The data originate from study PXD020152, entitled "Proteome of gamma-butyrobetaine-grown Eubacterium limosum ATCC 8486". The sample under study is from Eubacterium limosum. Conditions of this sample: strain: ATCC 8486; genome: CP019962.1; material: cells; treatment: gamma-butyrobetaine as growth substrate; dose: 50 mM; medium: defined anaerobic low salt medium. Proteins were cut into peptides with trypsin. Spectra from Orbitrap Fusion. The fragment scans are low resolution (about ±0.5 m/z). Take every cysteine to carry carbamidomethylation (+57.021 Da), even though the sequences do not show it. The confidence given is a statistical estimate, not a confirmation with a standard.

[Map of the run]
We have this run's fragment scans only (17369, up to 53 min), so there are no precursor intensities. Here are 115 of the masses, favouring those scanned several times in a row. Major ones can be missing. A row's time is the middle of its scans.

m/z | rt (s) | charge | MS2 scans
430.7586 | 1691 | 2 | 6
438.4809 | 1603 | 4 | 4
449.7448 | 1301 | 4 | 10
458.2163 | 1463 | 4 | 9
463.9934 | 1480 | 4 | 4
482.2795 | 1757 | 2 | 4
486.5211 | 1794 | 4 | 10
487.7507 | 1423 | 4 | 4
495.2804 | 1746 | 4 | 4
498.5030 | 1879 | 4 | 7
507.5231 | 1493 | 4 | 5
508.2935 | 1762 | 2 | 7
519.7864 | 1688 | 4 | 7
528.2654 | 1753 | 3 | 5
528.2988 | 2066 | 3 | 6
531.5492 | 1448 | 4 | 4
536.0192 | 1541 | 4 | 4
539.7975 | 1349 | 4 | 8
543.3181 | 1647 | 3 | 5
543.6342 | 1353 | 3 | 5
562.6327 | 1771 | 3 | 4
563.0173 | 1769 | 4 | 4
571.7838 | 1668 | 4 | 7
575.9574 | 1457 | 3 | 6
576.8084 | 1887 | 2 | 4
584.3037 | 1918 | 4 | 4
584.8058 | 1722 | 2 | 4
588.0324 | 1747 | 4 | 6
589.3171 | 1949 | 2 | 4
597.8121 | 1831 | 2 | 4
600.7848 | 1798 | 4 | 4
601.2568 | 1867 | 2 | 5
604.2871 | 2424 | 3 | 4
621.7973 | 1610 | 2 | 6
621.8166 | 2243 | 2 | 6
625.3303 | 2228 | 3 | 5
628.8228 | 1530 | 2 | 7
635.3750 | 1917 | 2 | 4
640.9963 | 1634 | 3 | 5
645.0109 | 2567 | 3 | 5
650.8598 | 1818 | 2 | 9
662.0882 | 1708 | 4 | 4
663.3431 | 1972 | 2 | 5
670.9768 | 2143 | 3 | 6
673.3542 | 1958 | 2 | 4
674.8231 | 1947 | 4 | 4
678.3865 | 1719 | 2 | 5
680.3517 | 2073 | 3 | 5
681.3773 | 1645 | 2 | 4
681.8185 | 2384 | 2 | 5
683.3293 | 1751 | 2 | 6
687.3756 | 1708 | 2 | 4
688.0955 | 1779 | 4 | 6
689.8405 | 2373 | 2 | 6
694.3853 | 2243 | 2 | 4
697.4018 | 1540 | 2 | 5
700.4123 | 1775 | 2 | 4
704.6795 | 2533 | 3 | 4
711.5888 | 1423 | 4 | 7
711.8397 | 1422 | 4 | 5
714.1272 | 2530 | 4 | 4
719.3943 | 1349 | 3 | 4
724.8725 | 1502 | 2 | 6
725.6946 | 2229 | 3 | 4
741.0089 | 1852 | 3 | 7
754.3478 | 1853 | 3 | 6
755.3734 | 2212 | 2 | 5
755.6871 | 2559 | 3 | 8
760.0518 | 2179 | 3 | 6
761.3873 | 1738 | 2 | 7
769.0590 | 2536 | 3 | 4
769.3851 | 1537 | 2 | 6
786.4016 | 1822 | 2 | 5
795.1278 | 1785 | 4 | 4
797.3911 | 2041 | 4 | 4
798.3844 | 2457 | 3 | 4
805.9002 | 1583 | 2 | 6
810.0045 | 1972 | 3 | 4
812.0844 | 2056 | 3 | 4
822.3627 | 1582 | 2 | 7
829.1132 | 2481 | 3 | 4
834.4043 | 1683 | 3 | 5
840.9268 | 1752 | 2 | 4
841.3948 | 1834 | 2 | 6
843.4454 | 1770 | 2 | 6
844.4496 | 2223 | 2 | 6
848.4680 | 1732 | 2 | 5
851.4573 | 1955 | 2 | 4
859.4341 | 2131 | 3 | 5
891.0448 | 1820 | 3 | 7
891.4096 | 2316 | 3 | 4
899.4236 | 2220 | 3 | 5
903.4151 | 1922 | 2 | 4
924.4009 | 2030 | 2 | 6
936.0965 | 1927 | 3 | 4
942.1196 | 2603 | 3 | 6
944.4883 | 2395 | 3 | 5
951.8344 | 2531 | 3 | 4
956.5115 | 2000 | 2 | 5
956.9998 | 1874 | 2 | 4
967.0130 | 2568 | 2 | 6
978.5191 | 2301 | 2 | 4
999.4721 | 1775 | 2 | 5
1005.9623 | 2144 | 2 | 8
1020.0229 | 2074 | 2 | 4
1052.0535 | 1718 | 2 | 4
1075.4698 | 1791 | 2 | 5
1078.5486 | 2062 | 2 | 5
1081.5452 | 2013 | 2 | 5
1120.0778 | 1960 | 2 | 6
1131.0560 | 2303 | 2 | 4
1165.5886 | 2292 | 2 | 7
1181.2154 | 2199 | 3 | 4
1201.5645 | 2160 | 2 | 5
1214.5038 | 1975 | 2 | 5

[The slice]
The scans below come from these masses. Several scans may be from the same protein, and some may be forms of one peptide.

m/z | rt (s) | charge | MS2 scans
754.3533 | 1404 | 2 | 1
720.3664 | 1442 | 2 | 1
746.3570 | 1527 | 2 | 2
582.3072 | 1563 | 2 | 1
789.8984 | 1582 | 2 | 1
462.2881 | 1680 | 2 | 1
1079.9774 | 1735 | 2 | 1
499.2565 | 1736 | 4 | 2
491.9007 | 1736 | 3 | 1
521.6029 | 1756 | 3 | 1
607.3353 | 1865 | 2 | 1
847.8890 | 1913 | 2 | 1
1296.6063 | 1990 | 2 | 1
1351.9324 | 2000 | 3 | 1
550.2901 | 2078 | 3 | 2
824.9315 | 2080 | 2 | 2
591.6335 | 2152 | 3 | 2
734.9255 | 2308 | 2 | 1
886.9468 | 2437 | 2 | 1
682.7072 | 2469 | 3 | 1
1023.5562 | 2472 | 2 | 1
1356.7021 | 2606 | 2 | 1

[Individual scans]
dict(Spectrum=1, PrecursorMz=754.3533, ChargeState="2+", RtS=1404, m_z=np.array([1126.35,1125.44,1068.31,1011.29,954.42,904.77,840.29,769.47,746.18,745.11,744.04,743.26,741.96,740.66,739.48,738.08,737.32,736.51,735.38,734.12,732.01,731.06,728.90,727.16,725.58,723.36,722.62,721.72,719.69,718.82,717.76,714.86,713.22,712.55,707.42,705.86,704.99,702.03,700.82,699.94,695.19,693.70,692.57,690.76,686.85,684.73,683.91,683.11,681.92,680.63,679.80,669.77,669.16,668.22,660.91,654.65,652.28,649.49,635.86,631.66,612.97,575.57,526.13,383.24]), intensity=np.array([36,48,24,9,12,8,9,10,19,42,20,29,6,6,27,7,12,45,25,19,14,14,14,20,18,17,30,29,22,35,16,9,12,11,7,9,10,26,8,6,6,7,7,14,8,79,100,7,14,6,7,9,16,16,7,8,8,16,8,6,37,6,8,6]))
Fragment ions: y5 at 668.22 | y6 at 739.48 | y8 at 954.42 | y9 at 1011.29 | y10 at 1068.31 | y11 at 1125.44 | y12++ at 612.97 | y14++ at 704.99 | b4 at 383.24 | b9 at 769.47 | y7 or b10 at 840.29 | prec-H2O++ at 745.11 | y6 isotope at 740.66 | y11 isotope at 1126.35
Possible sequences:
1. VAIVGGGNTAM[Oxidation]DACR (secure)

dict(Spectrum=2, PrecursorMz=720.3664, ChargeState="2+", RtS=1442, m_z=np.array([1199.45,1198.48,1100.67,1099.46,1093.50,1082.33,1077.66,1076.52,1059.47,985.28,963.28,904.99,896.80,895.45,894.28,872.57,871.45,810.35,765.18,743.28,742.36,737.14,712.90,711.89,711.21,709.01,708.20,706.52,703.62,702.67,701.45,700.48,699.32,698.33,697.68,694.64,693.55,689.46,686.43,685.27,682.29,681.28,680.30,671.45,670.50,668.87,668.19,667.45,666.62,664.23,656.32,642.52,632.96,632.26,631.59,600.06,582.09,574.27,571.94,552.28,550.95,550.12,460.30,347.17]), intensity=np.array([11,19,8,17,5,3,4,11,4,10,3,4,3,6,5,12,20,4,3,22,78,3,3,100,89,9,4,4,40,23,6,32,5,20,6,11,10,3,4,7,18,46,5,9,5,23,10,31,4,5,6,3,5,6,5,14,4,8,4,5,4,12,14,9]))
Fragment ions: y3 at 347.17 | y4 at 460.30 | y5 at 574.27 | y7 at 742.36 | y8 at 871.45 | y10 at 1099.46 | y11 at 1198.48 | y11++ at 600.06 | y12++ at 656.32 | b6 at 698.33 | b10 at 1093.50 | b5-NH3 at 552.28 | b6-H2O at 680.30 | b6-NH3 at 681.28 | b10-NH3 at 1076.52 | prec-H2O++ at 711.21 | b6-NH3 isotope at 682.29 | b6 isotope at 699.32 | y7 isotope at 743.28 | y8 isotope at 872.57 | b10-NH3 isotope at 1077.66 | y11 isotope at 1199.45
Possible sequences:
1. QIVNNEPANLGDR (secure)

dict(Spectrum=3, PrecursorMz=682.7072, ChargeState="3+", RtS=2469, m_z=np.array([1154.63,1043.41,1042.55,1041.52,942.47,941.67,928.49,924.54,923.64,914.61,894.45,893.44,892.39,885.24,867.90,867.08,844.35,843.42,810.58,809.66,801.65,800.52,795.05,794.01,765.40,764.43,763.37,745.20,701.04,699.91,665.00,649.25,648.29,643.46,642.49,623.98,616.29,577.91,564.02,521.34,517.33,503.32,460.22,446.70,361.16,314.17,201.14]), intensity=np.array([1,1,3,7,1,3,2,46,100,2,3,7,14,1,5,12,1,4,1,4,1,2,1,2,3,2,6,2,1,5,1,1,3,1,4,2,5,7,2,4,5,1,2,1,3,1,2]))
Fragment ions: y3 at 361.16 | y5 at 517.33 | y6 at 648.29 | y7 at 763.37 | y8 at 892.39 | y14++ at 809.66 | y15++ at 867.08 | y16++ at 923.64 | b2 at 201.14 | b3 at 314.17 | b8 at 928.49 | b9 at 1041.52 | b9++ at 521.34 | b10 at 1154.63 | b10++ at 577.91 | b11++ at 642.49 | b12++ at 699.91 | b13++ at 765.40 | b14++ at 794.01 | b15++ at 843.42 | y6 isotope at 649.25 | y7 isotope at 764.43 | y8 isotope at 893.44 | b9 isotope at 1042.55
Possible sequences:
1. TVLDEEIKLIEDMGVTIK (secure)

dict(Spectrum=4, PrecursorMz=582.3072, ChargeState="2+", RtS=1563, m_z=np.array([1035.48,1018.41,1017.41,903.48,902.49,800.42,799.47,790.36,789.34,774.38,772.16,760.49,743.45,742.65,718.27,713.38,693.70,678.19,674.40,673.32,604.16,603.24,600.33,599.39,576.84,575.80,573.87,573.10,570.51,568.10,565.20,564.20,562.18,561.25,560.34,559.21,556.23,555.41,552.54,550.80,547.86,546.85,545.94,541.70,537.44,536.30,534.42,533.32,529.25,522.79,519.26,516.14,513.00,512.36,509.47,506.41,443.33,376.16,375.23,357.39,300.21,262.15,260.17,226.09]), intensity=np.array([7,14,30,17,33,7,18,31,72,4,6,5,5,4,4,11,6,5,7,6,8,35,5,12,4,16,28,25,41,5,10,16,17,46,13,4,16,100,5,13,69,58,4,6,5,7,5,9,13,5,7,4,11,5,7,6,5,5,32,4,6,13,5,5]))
Fragment ions: y2 at 262.15 | y5 at 603.24 | y6 at 718.27 | y7 at 789.34 | b5 at 561.25 | b6 at 674.40 | b8 at 902.49 | b9 at 1017.41 | y3 or b3 at 375.23 | prec-H2O++ at 573.10 | b5 isotope at 562.18 | y5 isotope at 604.16 | y7 isotope at 790.36 | b8 isotope at 903.48 | b9 isotope at 1018.41
Possible sequences:
1. RFAADLDIDK (secure)

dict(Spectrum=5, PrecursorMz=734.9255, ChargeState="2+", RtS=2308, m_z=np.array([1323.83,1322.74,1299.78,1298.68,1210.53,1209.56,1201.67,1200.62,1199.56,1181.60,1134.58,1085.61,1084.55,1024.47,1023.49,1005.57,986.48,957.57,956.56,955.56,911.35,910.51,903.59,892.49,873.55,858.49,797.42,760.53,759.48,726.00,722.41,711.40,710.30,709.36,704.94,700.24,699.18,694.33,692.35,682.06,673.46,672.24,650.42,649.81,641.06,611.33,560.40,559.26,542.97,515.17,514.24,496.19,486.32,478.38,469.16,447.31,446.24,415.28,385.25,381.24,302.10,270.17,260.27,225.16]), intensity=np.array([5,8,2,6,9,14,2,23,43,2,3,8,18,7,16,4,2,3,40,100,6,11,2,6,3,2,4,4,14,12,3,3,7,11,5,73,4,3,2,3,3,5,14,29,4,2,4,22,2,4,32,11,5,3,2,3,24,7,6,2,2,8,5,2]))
Fragment ions: y2 at 260.27 | y3 at 446.24 | y4 at 559.26 | y6 at 759.48 | y7 at 858.49 | y8 at 955.56 | y8++ at 478.38 | y9 at 1084.55 | y9++ at 542.97 | y10 at 1199.56 | y11 at 1298.68 | y11++ at 649.81 | b3 at 270.17 | b4 at 385.25 | b5 at 514.24 | b6 at 611.33 | b7 at 710.30 | b8 at 797.42 | b9 at 910.51 | b10 at 1023.49 | b11 at 1209.56 | b12 at 1322.74 | b5-H2O at 496.19 | b7-H2O at 692.35 | b9-H2O at 892.49 | b10-H2O at 1005.57 | a5 at 486.32 | prec-H2O++ at 726.00 | y3 isotope at 447.31 | b5 isotope at 515.17 | y4 isotope at 560.40 | b7 isotope at 711.40 | y6 isotope at 760.53 | b9 isotope at 911.35 | y8 isotope at 956.56 | b10 isotope at 1024.47 | y9 isotope at 1085.61 | y10 isotope at 1200.62 | b11 isotope at 1210.53 | y11 isotope at 1299.78 | b12 isotope at 1323.83
Possible sequences:
1. GLVDEPVSILWLK (secure)

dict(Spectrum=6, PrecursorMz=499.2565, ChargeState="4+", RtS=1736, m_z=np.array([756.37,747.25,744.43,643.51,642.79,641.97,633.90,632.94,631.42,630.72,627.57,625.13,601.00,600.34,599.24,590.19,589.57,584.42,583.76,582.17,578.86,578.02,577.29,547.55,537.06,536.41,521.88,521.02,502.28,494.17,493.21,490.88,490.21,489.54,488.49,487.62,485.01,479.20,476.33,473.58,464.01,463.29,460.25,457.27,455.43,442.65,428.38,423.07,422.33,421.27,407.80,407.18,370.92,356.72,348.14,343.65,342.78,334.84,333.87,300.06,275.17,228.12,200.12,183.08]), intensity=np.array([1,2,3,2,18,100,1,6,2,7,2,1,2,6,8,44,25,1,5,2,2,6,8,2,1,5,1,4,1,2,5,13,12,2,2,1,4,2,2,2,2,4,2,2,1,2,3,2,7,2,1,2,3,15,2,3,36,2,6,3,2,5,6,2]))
Fragment ions: y6++ at 342.78 | y9++ at 521.02 | y10++ at 577.29 | y11++ at 641.97 | b2 at 228.12 | b5 at 599.24 | b6++ at 356.72 | a2 at 200.12
Possible sequences:
1. NLCNPIEIIKDEN[Deamidated]GHVK (probable)

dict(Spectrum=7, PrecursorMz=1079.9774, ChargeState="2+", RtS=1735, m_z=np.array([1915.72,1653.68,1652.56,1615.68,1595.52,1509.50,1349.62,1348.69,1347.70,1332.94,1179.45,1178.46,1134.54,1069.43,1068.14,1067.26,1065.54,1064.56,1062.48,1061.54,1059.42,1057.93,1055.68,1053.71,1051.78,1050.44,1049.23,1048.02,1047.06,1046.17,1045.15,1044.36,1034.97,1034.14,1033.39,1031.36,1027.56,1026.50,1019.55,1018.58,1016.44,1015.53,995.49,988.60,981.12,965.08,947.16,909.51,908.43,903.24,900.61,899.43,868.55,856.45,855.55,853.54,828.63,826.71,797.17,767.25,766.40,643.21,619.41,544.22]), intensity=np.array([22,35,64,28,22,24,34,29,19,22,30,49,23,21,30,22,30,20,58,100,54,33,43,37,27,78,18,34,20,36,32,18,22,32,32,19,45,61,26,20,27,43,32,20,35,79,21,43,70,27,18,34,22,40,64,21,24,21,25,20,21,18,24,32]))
Fragment ions: y5 at 544.22 | y6 at 643.21 | y9 at 1018.58 | y10 at 1178.46 | y12 at 1348.69 | y14 at 1595.52 | y15 at 1652.56 | y15++ at 826.71 | y16++ at 908.43 | y17++ at 965.08 | b9 at 981.12 | b14 at 1615.68 | b17 at 1915.72 | y10 isotope at 1179.45 | y15 isotope at 1653.68
Possible sequences:
1. TEIYGSCGLCM[Oxidation]VEVEGNPK (secure)

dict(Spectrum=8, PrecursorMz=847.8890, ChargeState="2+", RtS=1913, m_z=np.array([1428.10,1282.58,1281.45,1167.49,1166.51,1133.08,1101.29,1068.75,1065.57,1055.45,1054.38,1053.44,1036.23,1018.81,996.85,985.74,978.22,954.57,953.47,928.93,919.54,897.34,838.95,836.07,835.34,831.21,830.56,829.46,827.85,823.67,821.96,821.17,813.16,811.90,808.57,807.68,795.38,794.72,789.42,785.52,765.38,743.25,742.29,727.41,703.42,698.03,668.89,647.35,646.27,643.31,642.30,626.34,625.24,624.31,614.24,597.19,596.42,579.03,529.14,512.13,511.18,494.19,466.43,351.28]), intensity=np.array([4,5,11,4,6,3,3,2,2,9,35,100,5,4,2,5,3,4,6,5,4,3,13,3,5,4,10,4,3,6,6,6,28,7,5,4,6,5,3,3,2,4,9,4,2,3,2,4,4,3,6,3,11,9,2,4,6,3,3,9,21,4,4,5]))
Fragment ions: y5 at 742.29 | y8 at 1053.44 | y9 at 1166.51 | y10 at 1281.45 | b5 at 529.14 | b6 at 642.30 | b9 at 953.47 | b5-H2O at 511.18 | b6-H2O at 624.31 | b6-NH3 at 625.24 | a6 at 614.24 | prec-H2O++ at 838.95 | b6-NH3 isotope at 626.34 | y5 isotope at 743.25 | b9 isotope at 954.57 | y8 isotope at 1054.38 | y9 isotope at 1167.49 | y10 isotope at 1282.58
Possible sequences:
1. ENGIDIPTLCYDER (probable)

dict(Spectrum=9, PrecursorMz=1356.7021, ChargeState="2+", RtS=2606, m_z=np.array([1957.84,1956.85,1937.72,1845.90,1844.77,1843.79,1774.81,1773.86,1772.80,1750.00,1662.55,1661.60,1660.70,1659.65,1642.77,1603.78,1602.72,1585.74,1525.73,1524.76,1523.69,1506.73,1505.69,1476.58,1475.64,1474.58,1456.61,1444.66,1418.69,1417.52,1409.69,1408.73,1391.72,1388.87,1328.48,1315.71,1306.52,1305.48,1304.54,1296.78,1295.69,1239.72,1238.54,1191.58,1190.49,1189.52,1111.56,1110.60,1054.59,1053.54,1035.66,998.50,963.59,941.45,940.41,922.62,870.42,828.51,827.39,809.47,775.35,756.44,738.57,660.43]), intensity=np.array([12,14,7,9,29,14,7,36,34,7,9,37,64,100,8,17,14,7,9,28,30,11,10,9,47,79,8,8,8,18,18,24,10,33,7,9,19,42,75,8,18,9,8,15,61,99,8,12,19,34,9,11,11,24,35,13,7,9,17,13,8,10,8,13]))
Fragment ions: y6 at 660.43 | y7 at 775.35 | y9 at 963.59 | y11 at 1189.52 | y12 at 1304.54 | y13 at 1417.52 | y14 at 1474.58 | y15 at 1602.72 | y16 at 1659.65 | y17 at 1772.80 | y18 at 1843.79 | y18++ at 922.62 | y19 at 1956.85 | b7 at 756.44 | b9 at 940.41 | b10 at 1053.54 | b11 at 1110.60 | b12 at 1238.54 | b13 at 1295.69 | b14 at 1408.73 | b15 at 1523.69 | b17 at 1750.00 | y14-H2O at 1456.61 | y15-NH3 at 1585.74 | y16-NH3 at 1642.77 | b14-NH3 at 1391.72 | b15-H2O at 1505.69 | b15-NH3 at 1506.73 | b16-NH3 at 1603.78 | y20++ or b10-H2O at 1035.66 | b9 isotope at 941.45 | b10 isotope at 1054.59 | b11 isotope at 1111.56 | y11 isotope at 1190.49 | b13 isotope at 1296.78 | y12 isotope at 1305.48 | b14 isotope at 1409.69 | y13 isotope at 1418.69 | y14 isotope at 1475.64 | b15 isotope at 1524.76 | y16 isotope at 1660.70 | y17 isotope at 1773.86 | y19 isotope at 1957.84
Possible sequences:
1. IDVDTVILAIGQGIDPEGMDGLELTK (uncertain)
2. IDVDTVILAIGQGIDPEGMDGIELTK (uncertain)
The I/L forms fit the peaks equally well.

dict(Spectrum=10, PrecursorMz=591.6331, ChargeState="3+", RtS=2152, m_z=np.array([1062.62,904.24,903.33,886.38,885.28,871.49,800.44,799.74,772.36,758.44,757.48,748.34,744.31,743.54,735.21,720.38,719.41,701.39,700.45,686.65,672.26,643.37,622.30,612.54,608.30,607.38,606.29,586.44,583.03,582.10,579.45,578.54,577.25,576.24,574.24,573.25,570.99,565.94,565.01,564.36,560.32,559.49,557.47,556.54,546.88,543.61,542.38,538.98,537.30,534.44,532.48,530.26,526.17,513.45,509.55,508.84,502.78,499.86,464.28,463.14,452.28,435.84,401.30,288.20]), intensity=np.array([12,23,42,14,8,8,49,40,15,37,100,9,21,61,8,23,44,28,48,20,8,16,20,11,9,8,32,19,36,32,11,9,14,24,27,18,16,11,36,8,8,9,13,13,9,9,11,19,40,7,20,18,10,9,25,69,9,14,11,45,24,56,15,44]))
Fragment ions: y2 at 288.20 | y3 at 401.30 | y4 at 530.26 | y5 at 643.37 | y6 at 700.45 | y7 at 757.48 | y8++ at 435.84 | b9 at 903.33 | b9++ at 452.28 | b10++ at 508.84 | b11++ at 537.30 | b13++ at 622.30 | b15++ at 743.54 | b16++ at 799.74 | b9-H2O at 885.28 | b10-H2O++ at 499.86 | y6 isotope at 701.39 | y7 isotope at 758.44 | b9 isotope at 904.24
Possible sequences:
1. CEGVDADGVIGGIELLR (secure)

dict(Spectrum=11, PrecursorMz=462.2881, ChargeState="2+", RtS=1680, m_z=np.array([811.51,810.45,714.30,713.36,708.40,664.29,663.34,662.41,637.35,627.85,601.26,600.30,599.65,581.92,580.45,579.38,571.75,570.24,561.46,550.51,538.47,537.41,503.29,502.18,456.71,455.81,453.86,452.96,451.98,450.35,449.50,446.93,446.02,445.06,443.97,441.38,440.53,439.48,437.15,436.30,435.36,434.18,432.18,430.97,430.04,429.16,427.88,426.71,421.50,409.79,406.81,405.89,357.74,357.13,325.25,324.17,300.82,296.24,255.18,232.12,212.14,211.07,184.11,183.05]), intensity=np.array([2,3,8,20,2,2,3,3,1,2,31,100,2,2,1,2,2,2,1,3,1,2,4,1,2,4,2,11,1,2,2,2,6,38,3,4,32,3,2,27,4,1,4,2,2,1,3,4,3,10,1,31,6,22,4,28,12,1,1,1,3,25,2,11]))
Fragment ions: y4 at 432.18 | y5 at 503.29 | y6 at 600.30 | y6++ at 300.82 | y7 at 713.36 | y7++ at 357.13 | y8 at 810.45 | y8++ at 405.89 | b2 at 211.07 | b3 at 324.17 | b6 at 579.38 | a2 at 183.05 | b6 isotope at 580.45 | y6 isotope at 601.26 | y7 isotope at 714.30 | y8 isotope at 811.51
Possible sequences:
1. LPLPASIGR (secure)

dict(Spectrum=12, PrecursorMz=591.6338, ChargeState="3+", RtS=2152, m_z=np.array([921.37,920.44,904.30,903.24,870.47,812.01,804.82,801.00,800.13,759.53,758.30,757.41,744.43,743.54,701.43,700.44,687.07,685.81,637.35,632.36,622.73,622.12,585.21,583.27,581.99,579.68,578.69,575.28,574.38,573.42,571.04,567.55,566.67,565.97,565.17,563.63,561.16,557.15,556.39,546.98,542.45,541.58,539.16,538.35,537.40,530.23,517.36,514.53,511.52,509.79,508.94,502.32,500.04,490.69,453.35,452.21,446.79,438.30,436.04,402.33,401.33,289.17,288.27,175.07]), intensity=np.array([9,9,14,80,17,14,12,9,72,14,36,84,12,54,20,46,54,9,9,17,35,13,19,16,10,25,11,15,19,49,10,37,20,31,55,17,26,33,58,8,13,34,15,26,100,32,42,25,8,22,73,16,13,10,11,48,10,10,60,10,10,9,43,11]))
The same precursor as scan 10 and at about the same time. Shared peaks include that scan's b15++, b16++, y2, y3, y4, y6, y7 and y8++.
Fragment ions: y1 at 175.07 | y2 at 288.27 | y3 at 401.33 | y4 at 530.23 | y6 at 700.44 | y7 at 757.41 | y8 at 870.47 | y8++ at 436.04 | b5 at 561.16 | b6 at 632.36 | b9 at 903.24 | b9++ at 452.21 | b10++ at 508.94 | b11++ at 537.40 | b13++ at 622.73 | b14++ at 687.07 | b15++ at 743.54 | b16++ at 800.13 | y6 isotope at 701.43 | y7 isotope at 758.30 | b9 isotope at 904.30
Possible sequences:
1. CEGVDADGVIGGIELLR (secure)

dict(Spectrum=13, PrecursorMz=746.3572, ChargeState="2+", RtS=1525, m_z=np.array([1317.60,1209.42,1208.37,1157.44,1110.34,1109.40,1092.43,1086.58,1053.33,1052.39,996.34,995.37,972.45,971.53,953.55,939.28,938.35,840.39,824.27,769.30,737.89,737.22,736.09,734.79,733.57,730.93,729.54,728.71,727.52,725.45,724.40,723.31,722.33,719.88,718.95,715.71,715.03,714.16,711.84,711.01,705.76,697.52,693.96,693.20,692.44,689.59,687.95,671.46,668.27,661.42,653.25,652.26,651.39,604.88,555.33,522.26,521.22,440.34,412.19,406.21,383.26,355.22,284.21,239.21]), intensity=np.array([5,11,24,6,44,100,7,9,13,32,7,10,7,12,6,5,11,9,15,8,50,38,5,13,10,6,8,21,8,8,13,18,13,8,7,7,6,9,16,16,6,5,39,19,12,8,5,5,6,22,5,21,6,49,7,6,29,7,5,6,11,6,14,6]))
Against scan 1, the neutral mass is about 15.99 Da lighter. Recurring here: that scan's b4 and b9. Moved by the same mass: that scan's y5 to 652.26, y6 to 723.31, y8 to 938.35, y9 to 995.37, y10 to 1052.39.
Fragment ions: y3 at 406.21 | y4 at 521.22 | y5 at 652.26 | y6 at 723.31 | y7 at 824.27 | y8 at 938.35 | y9 at 995.37 | y10 at 1052.39 | y11 at 1109.40 | y11++ at 555.33 | y12 at 1208.37 | y12++ at 604.88 | y13++ at 661.42 | b3 at 284.21 | b4 at 383.26 | b5 at 440.34 | b8 at 668.27 | b9 at 769.30 | b10 at 840.39 | b11 at 971.53 | b12 at 1086.58 | b13 at 1157.44 | b14 at 1317.60 | y11-NH3 at 1092.43 | b8-NH3 at 651.39 | b11-H2O at 953.55 | a4 at 355.22 | prec-H2O++ at 737.22 | y4 isotope at 522.26 | y5 isotope at 653.25 | y8 isotope at 939.28 | b11 isotope at 972.45 | y9 isotope at 996.34 | y10 isotope at 1053.33 | y11 isotope at 1110.34 | y12 isotope at 1209.42
Possible sequences:
1. VAIVGGGNTAMDACR (secure)

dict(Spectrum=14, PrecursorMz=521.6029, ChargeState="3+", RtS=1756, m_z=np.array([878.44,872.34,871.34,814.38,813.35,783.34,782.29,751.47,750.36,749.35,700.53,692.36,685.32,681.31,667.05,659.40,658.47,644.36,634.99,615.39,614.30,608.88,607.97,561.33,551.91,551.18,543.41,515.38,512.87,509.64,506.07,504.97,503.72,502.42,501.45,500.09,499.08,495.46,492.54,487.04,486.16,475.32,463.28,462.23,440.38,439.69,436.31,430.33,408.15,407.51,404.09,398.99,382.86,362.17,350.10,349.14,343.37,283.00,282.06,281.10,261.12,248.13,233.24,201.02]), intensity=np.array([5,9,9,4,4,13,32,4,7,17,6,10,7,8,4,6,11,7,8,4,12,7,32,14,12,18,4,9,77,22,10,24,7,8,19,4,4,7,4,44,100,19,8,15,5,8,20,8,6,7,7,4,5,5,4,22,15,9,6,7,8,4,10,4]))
Fragment ions: y2 at 248.13 | y3 at 349.14 | y4 at 462.23 | y5 at 561.33 | y5++ at 281.10 | y6 at 692.36 | y7 at 749.35 | y8 at 878.44 | y8++ at 439.69 | y9++ at 475.32 | b4 at 404.09 | b6 at 614.30 | b7 at 685.32 | b7++ at 343.37 | b8 at 814.38 | b9 at 871.34 | b9++ at 436.31 | b11++ at 551.18 | b12++ at 607.97 | b13++ at 658.47 | y3 isotope at 350.10 | b6 isotope at 615.39 | y7 isotope at 750.36
Possible sequences:
1. ACATPIAEGMVITTK (secure)

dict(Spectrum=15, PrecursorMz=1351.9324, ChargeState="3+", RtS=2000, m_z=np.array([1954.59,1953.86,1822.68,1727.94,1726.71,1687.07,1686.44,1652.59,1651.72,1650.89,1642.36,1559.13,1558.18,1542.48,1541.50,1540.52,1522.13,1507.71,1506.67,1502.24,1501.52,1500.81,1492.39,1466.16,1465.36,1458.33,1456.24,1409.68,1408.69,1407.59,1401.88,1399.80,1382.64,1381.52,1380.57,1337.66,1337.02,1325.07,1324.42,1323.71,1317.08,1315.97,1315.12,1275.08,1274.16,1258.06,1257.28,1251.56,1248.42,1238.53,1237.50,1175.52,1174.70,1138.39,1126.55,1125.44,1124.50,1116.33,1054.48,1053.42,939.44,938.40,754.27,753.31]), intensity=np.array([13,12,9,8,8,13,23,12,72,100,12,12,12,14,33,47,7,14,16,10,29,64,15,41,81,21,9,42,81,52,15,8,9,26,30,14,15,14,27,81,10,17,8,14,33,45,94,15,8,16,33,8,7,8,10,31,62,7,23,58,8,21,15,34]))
Fragment ions: y8 at 938.40 | y9 at 1053.42 | y10 at 1124.50 | y11 at 1237.50 | y13 at 1407.59 | y14 at 1506.67 | y20++ at 1116.33 | y23++ at 1257.28 | y24++ at 1337.02 | y25++ at 1401.88 | y26++ at 1458.33 | y27++ at 1522.13 | y29++ at 1650.89 | y30++ at 1686.44 | b7 at 753.31 | b10 at 1138.39 | b11 at 1251.56 | b12 at 1380.57 | b13 at 1540.52 | b16 at 1822.68 | b22++ at 1274.16 | b23++ at 1323.71 | b25++ at 1408.69 | b26++ at 1465.36 | b27++ at 1500.81 | b28++ at 1558.18 | b35++ at 1953.86 | b25-H2O++ at 1399.80 | b26-H2O++ at 1456.24 | b30-H2O++ or y29-NH3++ at 1642.36 | b7 isotope at 754.27 | y8 isotope at 939.44 | y9 isotope at 1054.48 | y10 isotope at 1125.44 | y11 isotope at 1238.53 | b12 isotope at 1381.52 | y14 isotope at 1507.71 | b13 isotope at 1541.50
Possible sequences:
1. HIGDCVAPCQLECPGQTDCQGYVGLIAN[Deamidated]GEYEEAIK with an M+1 precursor (probable)

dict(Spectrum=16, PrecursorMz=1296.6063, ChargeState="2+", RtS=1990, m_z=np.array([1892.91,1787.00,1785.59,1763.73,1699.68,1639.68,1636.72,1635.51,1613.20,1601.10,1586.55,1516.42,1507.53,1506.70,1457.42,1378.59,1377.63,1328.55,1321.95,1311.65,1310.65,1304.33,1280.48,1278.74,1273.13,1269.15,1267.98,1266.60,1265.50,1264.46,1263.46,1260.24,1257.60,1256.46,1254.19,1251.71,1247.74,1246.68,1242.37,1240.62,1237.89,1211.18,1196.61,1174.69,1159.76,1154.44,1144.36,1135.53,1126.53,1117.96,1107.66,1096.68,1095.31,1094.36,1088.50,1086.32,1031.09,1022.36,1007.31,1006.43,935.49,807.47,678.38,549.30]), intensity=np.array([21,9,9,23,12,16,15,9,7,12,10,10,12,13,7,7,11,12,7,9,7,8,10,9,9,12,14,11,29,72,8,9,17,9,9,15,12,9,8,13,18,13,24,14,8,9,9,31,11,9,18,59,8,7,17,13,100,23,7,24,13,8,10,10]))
Fragment ions: y5 at 549.30 | y6 at 678.38 | y7 at 807.47 | y8 at 935.49 | y9 at 1006.43 | y10 at 1135.53 | y11 at 1264.46 | y12 at 1377.63 | y13 at 1506.70 | y14 at 1635.51 | y15 at 1763.73 | y16 at 1892.91 | y18++ at 1031.09 | y19++ at 1096.68 | y21++ at 1196.61 | b10 at 1086.32 | b12 at 1328.55 | b13 at 1457.42 | b14 at 1586.55 | b16 at 1785.59 | b12-H2O at 1310.65 | b12-NH3 at 1311.65 | b15-H2O at 1639.68 | y9 isotope at 1007.31 | y11 isotope at 1265.50 | y12 isotope at 1378.59 | y13 isotope at 1507.53
Possible sequences:
1. TVAEMPAEQEEIEEAQEEGVVFK (secure)

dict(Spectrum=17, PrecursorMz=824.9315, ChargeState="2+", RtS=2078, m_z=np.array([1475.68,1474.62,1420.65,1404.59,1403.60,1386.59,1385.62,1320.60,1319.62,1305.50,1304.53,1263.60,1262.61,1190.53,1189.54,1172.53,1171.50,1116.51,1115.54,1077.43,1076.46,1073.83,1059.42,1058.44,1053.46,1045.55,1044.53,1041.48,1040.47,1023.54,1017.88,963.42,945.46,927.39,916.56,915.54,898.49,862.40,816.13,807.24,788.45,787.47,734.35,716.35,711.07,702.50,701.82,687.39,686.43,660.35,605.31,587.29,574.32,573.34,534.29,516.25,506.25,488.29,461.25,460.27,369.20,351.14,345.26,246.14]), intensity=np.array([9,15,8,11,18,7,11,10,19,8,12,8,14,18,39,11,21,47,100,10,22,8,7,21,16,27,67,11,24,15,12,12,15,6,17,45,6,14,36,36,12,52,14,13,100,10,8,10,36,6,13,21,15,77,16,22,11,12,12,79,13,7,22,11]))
Fragment ions: y2 at 246.14 | y3 at 345.26 | y4 at 460.27 | y5 at 573.34 | y6 at 686.43 | y7 at 787.47 | y8 at 915.54 | y9 at 1044.53 | y10 at 1115.54 | y11 at 1262.61 | y12 at 1319.62 | y12++ at 660.35 | y13 at 1420.65 | y13++ at 711.07 | b5 at 534.29 | b6 at 605.31 | b7 at 734.35 | b8 at 862.40 | b9 at 963.42 | b10 at 1076.46 | b11 at 1189.54 | b12 at 1304.53 | b13 at 1403.60 | b14 at 1474.62 | y8-NH3 at 898.49 | y13-H2O++ at 701.82 | b4-H2O at 369.20 | b5-H2O at 516.25 | b6-H2O at 587.29 | b7-H2O at 716.35 | b9-H2O at 945.46 | b10-H2O at 1058.44 | b11-H2O at 1171.50 | b13-H2O at 1385.62 | a5 at 506.25 | prec-H2O++ at 816.13 | y4 isotope at 461.25 | y5 isotope at 574.32 | y6 isotope at 687.39 | y7 isotope at 788.45 | y8 isotope at 916.56 | y9 isotope at 1045.55 | b10 isotope at 1077.43 | y10 isotope at 1116.51 | b11 isotope at 1190.53 | y11 isotope at 1263.60 | b12 isotope at 1305.50 | y12 isotope at 1320.60 | b13 isotope at 1404.59 | b14 isotope at 1475.68
Possible sequences:
1. EVTGFAEQTILDVAR (secure)

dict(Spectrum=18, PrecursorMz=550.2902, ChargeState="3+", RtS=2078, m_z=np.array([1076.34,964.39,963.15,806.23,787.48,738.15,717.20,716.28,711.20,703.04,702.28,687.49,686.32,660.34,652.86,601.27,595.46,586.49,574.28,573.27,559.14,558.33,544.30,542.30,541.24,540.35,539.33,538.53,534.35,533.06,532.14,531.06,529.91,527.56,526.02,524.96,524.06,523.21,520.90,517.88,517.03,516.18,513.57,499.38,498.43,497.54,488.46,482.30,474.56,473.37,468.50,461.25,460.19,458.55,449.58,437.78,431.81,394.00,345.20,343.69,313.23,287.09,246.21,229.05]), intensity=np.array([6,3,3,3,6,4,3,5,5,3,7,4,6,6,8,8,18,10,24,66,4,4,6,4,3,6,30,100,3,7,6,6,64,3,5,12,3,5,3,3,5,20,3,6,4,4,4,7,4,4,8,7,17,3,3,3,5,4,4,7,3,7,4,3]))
Same neutral mass as scan 17, in a different charge state and at about the same time. Shared peaks include that scan's y2, y3, y4, y5, y6, y7 and y12++.
Fragment ions: y2 at 246.21 | y3 at 345.20 | y4 at 460.19 | y5 at 573.27 | y6 at 686.32 | y7 at 787.48 | y10++ at 558.33 | y12++ at 660.34 | b10++ at 538.53 | b11++ at 595.46 | b5-H2O at 516.18 | b7-H2O at 716.28 | b10-H2O++ at 529.91 | b11-H2O++ at 586.49 | y4 isotope at 461.25 | b5-H2O isotope at 517.03 | y5 isotope at 574.28 | y6 isotope at 687.49 | b7-H2O isotope at 717.20
Possible sequences:
1. EVTGFAEQTILDVAR (secure)

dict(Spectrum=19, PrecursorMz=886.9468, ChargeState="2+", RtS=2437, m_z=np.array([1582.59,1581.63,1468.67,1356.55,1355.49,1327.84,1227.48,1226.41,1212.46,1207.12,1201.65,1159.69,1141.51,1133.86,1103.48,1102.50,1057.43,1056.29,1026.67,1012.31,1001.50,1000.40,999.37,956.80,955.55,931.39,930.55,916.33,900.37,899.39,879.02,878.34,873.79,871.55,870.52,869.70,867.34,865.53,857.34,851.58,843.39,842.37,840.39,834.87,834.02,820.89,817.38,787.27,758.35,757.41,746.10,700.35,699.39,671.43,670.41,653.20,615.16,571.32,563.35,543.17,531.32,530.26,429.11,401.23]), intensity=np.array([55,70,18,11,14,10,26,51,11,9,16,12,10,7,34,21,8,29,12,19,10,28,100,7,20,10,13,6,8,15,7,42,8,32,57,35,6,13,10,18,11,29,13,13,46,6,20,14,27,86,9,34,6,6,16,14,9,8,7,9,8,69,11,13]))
The same neutral mass as scan 12, in a different charge state, but 5 min later. Shared peaks include that scan's y3, y4, y6, y7 and y8.
Fragment ions: y3 at 401.23 | y4 at 530.26 | y6 at 700.35 | y7 at 757.41 | y8 at 870.52 | y10 at 1026.67 | y11 at 1141.51 | y11++ at 571.32 | y12 at 1212.46 | y13 at 1327.84 | b5-H2O at 543.17 | prec-H2O++ at 878.34 | y4 isotope at 531.32 | y7 isotope at 758.35 | y8 isotope at 871.55
Possible sequences:
1. CEGVDADGVIGGIELLR (secure)

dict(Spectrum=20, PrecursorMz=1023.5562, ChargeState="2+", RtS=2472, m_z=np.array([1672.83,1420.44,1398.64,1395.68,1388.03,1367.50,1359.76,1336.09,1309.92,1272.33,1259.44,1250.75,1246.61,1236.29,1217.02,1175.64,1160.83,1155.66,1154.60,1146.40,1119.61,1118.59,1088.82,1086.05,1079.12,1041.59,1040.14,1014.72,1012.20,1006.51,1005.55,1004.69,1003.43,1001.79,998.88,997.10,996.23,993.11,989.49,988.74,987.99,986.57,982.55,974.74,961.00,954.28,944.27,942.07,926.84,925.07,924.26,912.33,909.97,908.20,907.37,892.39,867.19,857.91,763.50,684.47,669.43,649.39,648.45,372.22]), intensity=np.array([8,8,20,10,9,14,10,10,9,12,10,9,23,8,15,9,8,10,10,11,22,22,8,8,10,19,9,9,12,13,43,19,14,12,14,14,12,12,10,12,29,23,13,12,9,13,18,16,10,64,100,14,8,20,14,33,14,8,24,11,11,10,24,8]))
Same neutral mass as scan 3, in a different charge state and at about the same time. Shared peaks include scan 3's b9, b10, y6, y7, y8 and y15++.
Fragment ions: y6 at 648.45 | y7 at 763.50 | y8 at 892.39 | y9 at 1005.55 | y10 at 1118.59 | y11 at 1246.61 | y12 at 1359.76 | y15++ at 867.19 | b9 at 1041.59 | b10 at 1154.60 | b12 at 1398.64 | b6-H2O at 669.43 | prec-H2O++ at 1014.72 | y6 isotope at 649.39 | y9 isotope at 1006.51
Possible sequences:
1. TVLDEEIKLIEDMGVTIK (probable)

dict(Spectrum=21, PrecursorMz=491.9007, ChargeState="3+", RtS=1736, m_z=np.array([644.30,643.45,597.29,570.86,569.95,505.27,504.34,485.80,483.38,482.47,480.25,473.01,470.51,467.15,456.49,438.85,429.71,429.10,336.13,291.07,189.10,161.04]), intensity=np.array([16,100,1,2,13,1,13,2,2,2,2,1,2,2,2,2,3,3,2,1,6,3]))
Fragment ions: y9++ at 504.34 | y10++ at 569.95 | y11++ at 643.45 | b2 at 189.10 | a2 at 161.04
Possible sequences:
1. GMFMPEIAPDTHK (probable)

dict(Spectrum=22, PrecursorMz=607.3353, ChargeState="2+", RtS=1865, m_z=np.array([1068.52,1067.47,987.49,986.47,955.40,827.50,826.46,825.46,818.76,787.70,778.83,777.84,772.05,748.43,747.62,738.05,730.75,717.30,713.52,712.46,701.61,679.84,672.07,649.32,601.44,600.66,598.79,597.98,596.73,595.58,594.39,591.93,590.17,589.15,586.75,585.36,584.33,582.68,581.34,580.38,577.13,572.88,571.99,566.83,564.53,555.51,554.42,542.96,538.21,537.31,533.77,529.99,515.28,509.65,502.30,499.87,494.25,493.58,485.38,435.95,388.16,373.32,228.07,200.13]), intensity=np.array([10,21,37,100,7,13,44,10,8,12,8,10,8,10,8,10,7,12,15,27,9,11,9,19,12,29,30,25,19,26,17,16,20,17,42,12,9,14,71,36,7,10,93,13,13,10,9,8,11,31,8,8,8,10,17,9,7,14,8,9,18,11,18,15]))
Fragment ions: y3 at 373.32 | y4 at 502.30 | y6 at 712.46 | y7 at 826.46 | y8 at 986.47 | y8++ at 494.25 | b2 at 228.07 | b3 at 388.16 | b9 at 1067.47 | a2 at 200.13 | y6 isotope at 713.52 | y7 isotope at 827.50 | y8 isotope at 987.49 | b9 isotope at 1068.52
Possible sequences:
1. NLCNPIEIIK (secure)

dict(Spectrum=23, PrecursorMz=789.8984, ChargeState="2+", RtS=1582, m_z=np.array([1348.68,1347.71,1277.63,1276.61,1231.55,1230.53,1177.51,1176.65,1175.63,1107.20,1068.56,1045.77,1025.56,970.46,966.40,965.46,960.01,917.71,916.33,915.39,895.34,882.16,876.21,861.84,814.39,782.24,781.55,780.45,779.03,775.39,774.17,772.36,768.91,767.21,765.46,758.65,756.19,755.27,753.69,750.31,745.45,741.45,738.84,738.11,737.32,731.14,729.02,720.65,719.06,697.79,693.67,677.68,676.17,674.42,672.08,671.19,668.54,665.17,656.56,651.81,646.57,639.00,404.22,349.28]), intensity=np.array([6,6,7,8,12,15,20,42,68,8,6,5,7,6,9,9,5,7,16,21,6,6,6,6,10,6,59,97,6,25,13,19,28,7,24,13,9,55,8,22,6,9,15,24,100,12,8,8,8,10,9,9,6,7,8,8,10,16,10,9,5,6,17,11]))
Relative to scan 14, this peptide measures about 16.00 Da heavier. Shared peaks include scan 14's b4, b8 and y3. Shifted by that mass: scan 14's y7 to 765.46.
Fragment ions: y3 at 349.28 | y7 at 765.46 | y9 at 965.46 | y11 at 1175.63 | y12 at 1276.61 | y12++ at 639.00 | y13 at 1347.71 | y13++ at 674.42 | b4 at 404.22 | b8 at 814.39 | b12 at 1230.53 | y14-H2O++ at 745.45 | prec-H2O++ at 780.45 | y11 isotope at 1176.65 | b12 isotope at 1231.55 | y12 isotope at 1277.63 | y13 isotope at 1348.68
Possible sequences:
1. ACATPIAEGM[Oxidation]VITTK (probable)

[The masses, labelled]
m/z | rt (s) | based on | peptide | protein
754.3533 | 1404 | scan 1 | VAIVGGGNTAM[Oxidation]DACR | Molybdopterin oxidoreductase (A0AAC9W354)
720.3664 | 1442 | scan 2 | QIVNNEPANLGDR | Molybdopterin oxidoreductase (A0AAC9W354)
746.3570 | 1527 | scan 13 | VAIVGGGNTAMDACR | Molybdopterin oxidoreductase (A0AAC9W354)
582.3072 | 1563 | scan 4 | RFAADLDIDK | Molybdopterin oxidoreductase (A0AAC9W354)
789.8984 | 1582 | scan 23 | ACATPIAEGM[Oxidation]VITTK | Molybdopterin oxidoreductase (A0AAC9W354)
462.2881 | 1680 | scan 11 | LPLPASIGR | Molybdopterin oxidoreductase (A0AAC9W354)
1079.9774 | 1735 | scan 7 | TEIYGSCGLCM[Oxidation]VEVEGNPK | Molybdopterin oxidoreductase (A0AAC9W354)
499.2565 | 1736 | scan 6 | NLCNPIEIIKDEN[Deamidated]GHVK | Molybdopterin oxidoreductase (A0AAC9W354)
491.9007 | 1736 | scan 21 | GMFMPEIAPDTHK | Molybdopterin oxidoreductase (A0AAC9W354)
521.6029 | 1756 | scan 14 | ACATPIAEGMVITTK | Molybdopterin oxidoreductase (A0AAC9W354)
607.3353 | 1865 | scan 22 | NLCNPIEIIK | Molybdopterin oxidoreductase (A0AAC9W354)
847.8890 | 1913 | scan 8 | ENGIDIPTLCYDER | Molybdopterin oxidoreductase (A0AAC9W354)
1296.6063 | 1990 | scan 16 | TVAEMPAEQEEIEEAQEEGVVFK | Molybdopterin oxidoreductase (A0AAC9W354)
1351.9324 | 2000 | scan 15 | HIGDCVAPCQLECPGQTDCQGYVGLIAN[Deamidated]GEYEEAIK with an M+1 precursor | Molybdopterin oxidoreductase (A0AAC9W354)
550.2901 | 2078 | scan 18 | EVTGFAEQTILDVAR | Molybdopterin oxidoreductase (A0AAC9W354)
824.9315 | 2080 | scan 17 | EVTGFAEQTILDVAR | Molybdopterin oxidoreductase (A0AAC9W354)
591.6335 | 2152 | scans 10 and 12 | CEGVDADGVIGGIELLR | Molybdopterin oxidoreductase (A0AAC9W354)
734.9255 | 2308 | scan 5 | GLVDEPVSILWLK | Molybdopterin oxidoreductase (A0AAC9W354)
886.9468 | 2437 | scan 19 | CEGVDADGVIGGIELLR | Molybdopterin oxidoreductase (A0AAC9W354)
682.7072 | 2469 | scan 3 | TVLDEEIKLIEDMGVTIK | Molybdopterin oxidoreductase (A0AAC9W354)
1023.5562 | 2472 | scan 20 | TVLDEEIKLIEDMGVTIK | Molybdopterin oxidoreductase (A0AAC9W354)
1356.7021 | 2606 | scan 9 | IDVDTVILAIGQGIDPEGMDGLELTK (I or L uncertain) | Molybdopterin oxidoreductase (A0AAC9W354)

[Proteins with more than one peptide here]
- Scans 1, 2, 3, 4, 5, 6, 7, 8, 9, 10, 11, 12, 13, 14, 15, 16, 17, 18, 19, 20, 21, 22 and 23: 17 peptides of Molybdopterin oxidoreductase (B2M23_10135, A0AAC9W354). These scans cover residues 12-59, 63-77, 96-131, 137-145, 158-193, 243-260, 295-339, 356-395 and 425-450 of its 1168 residues.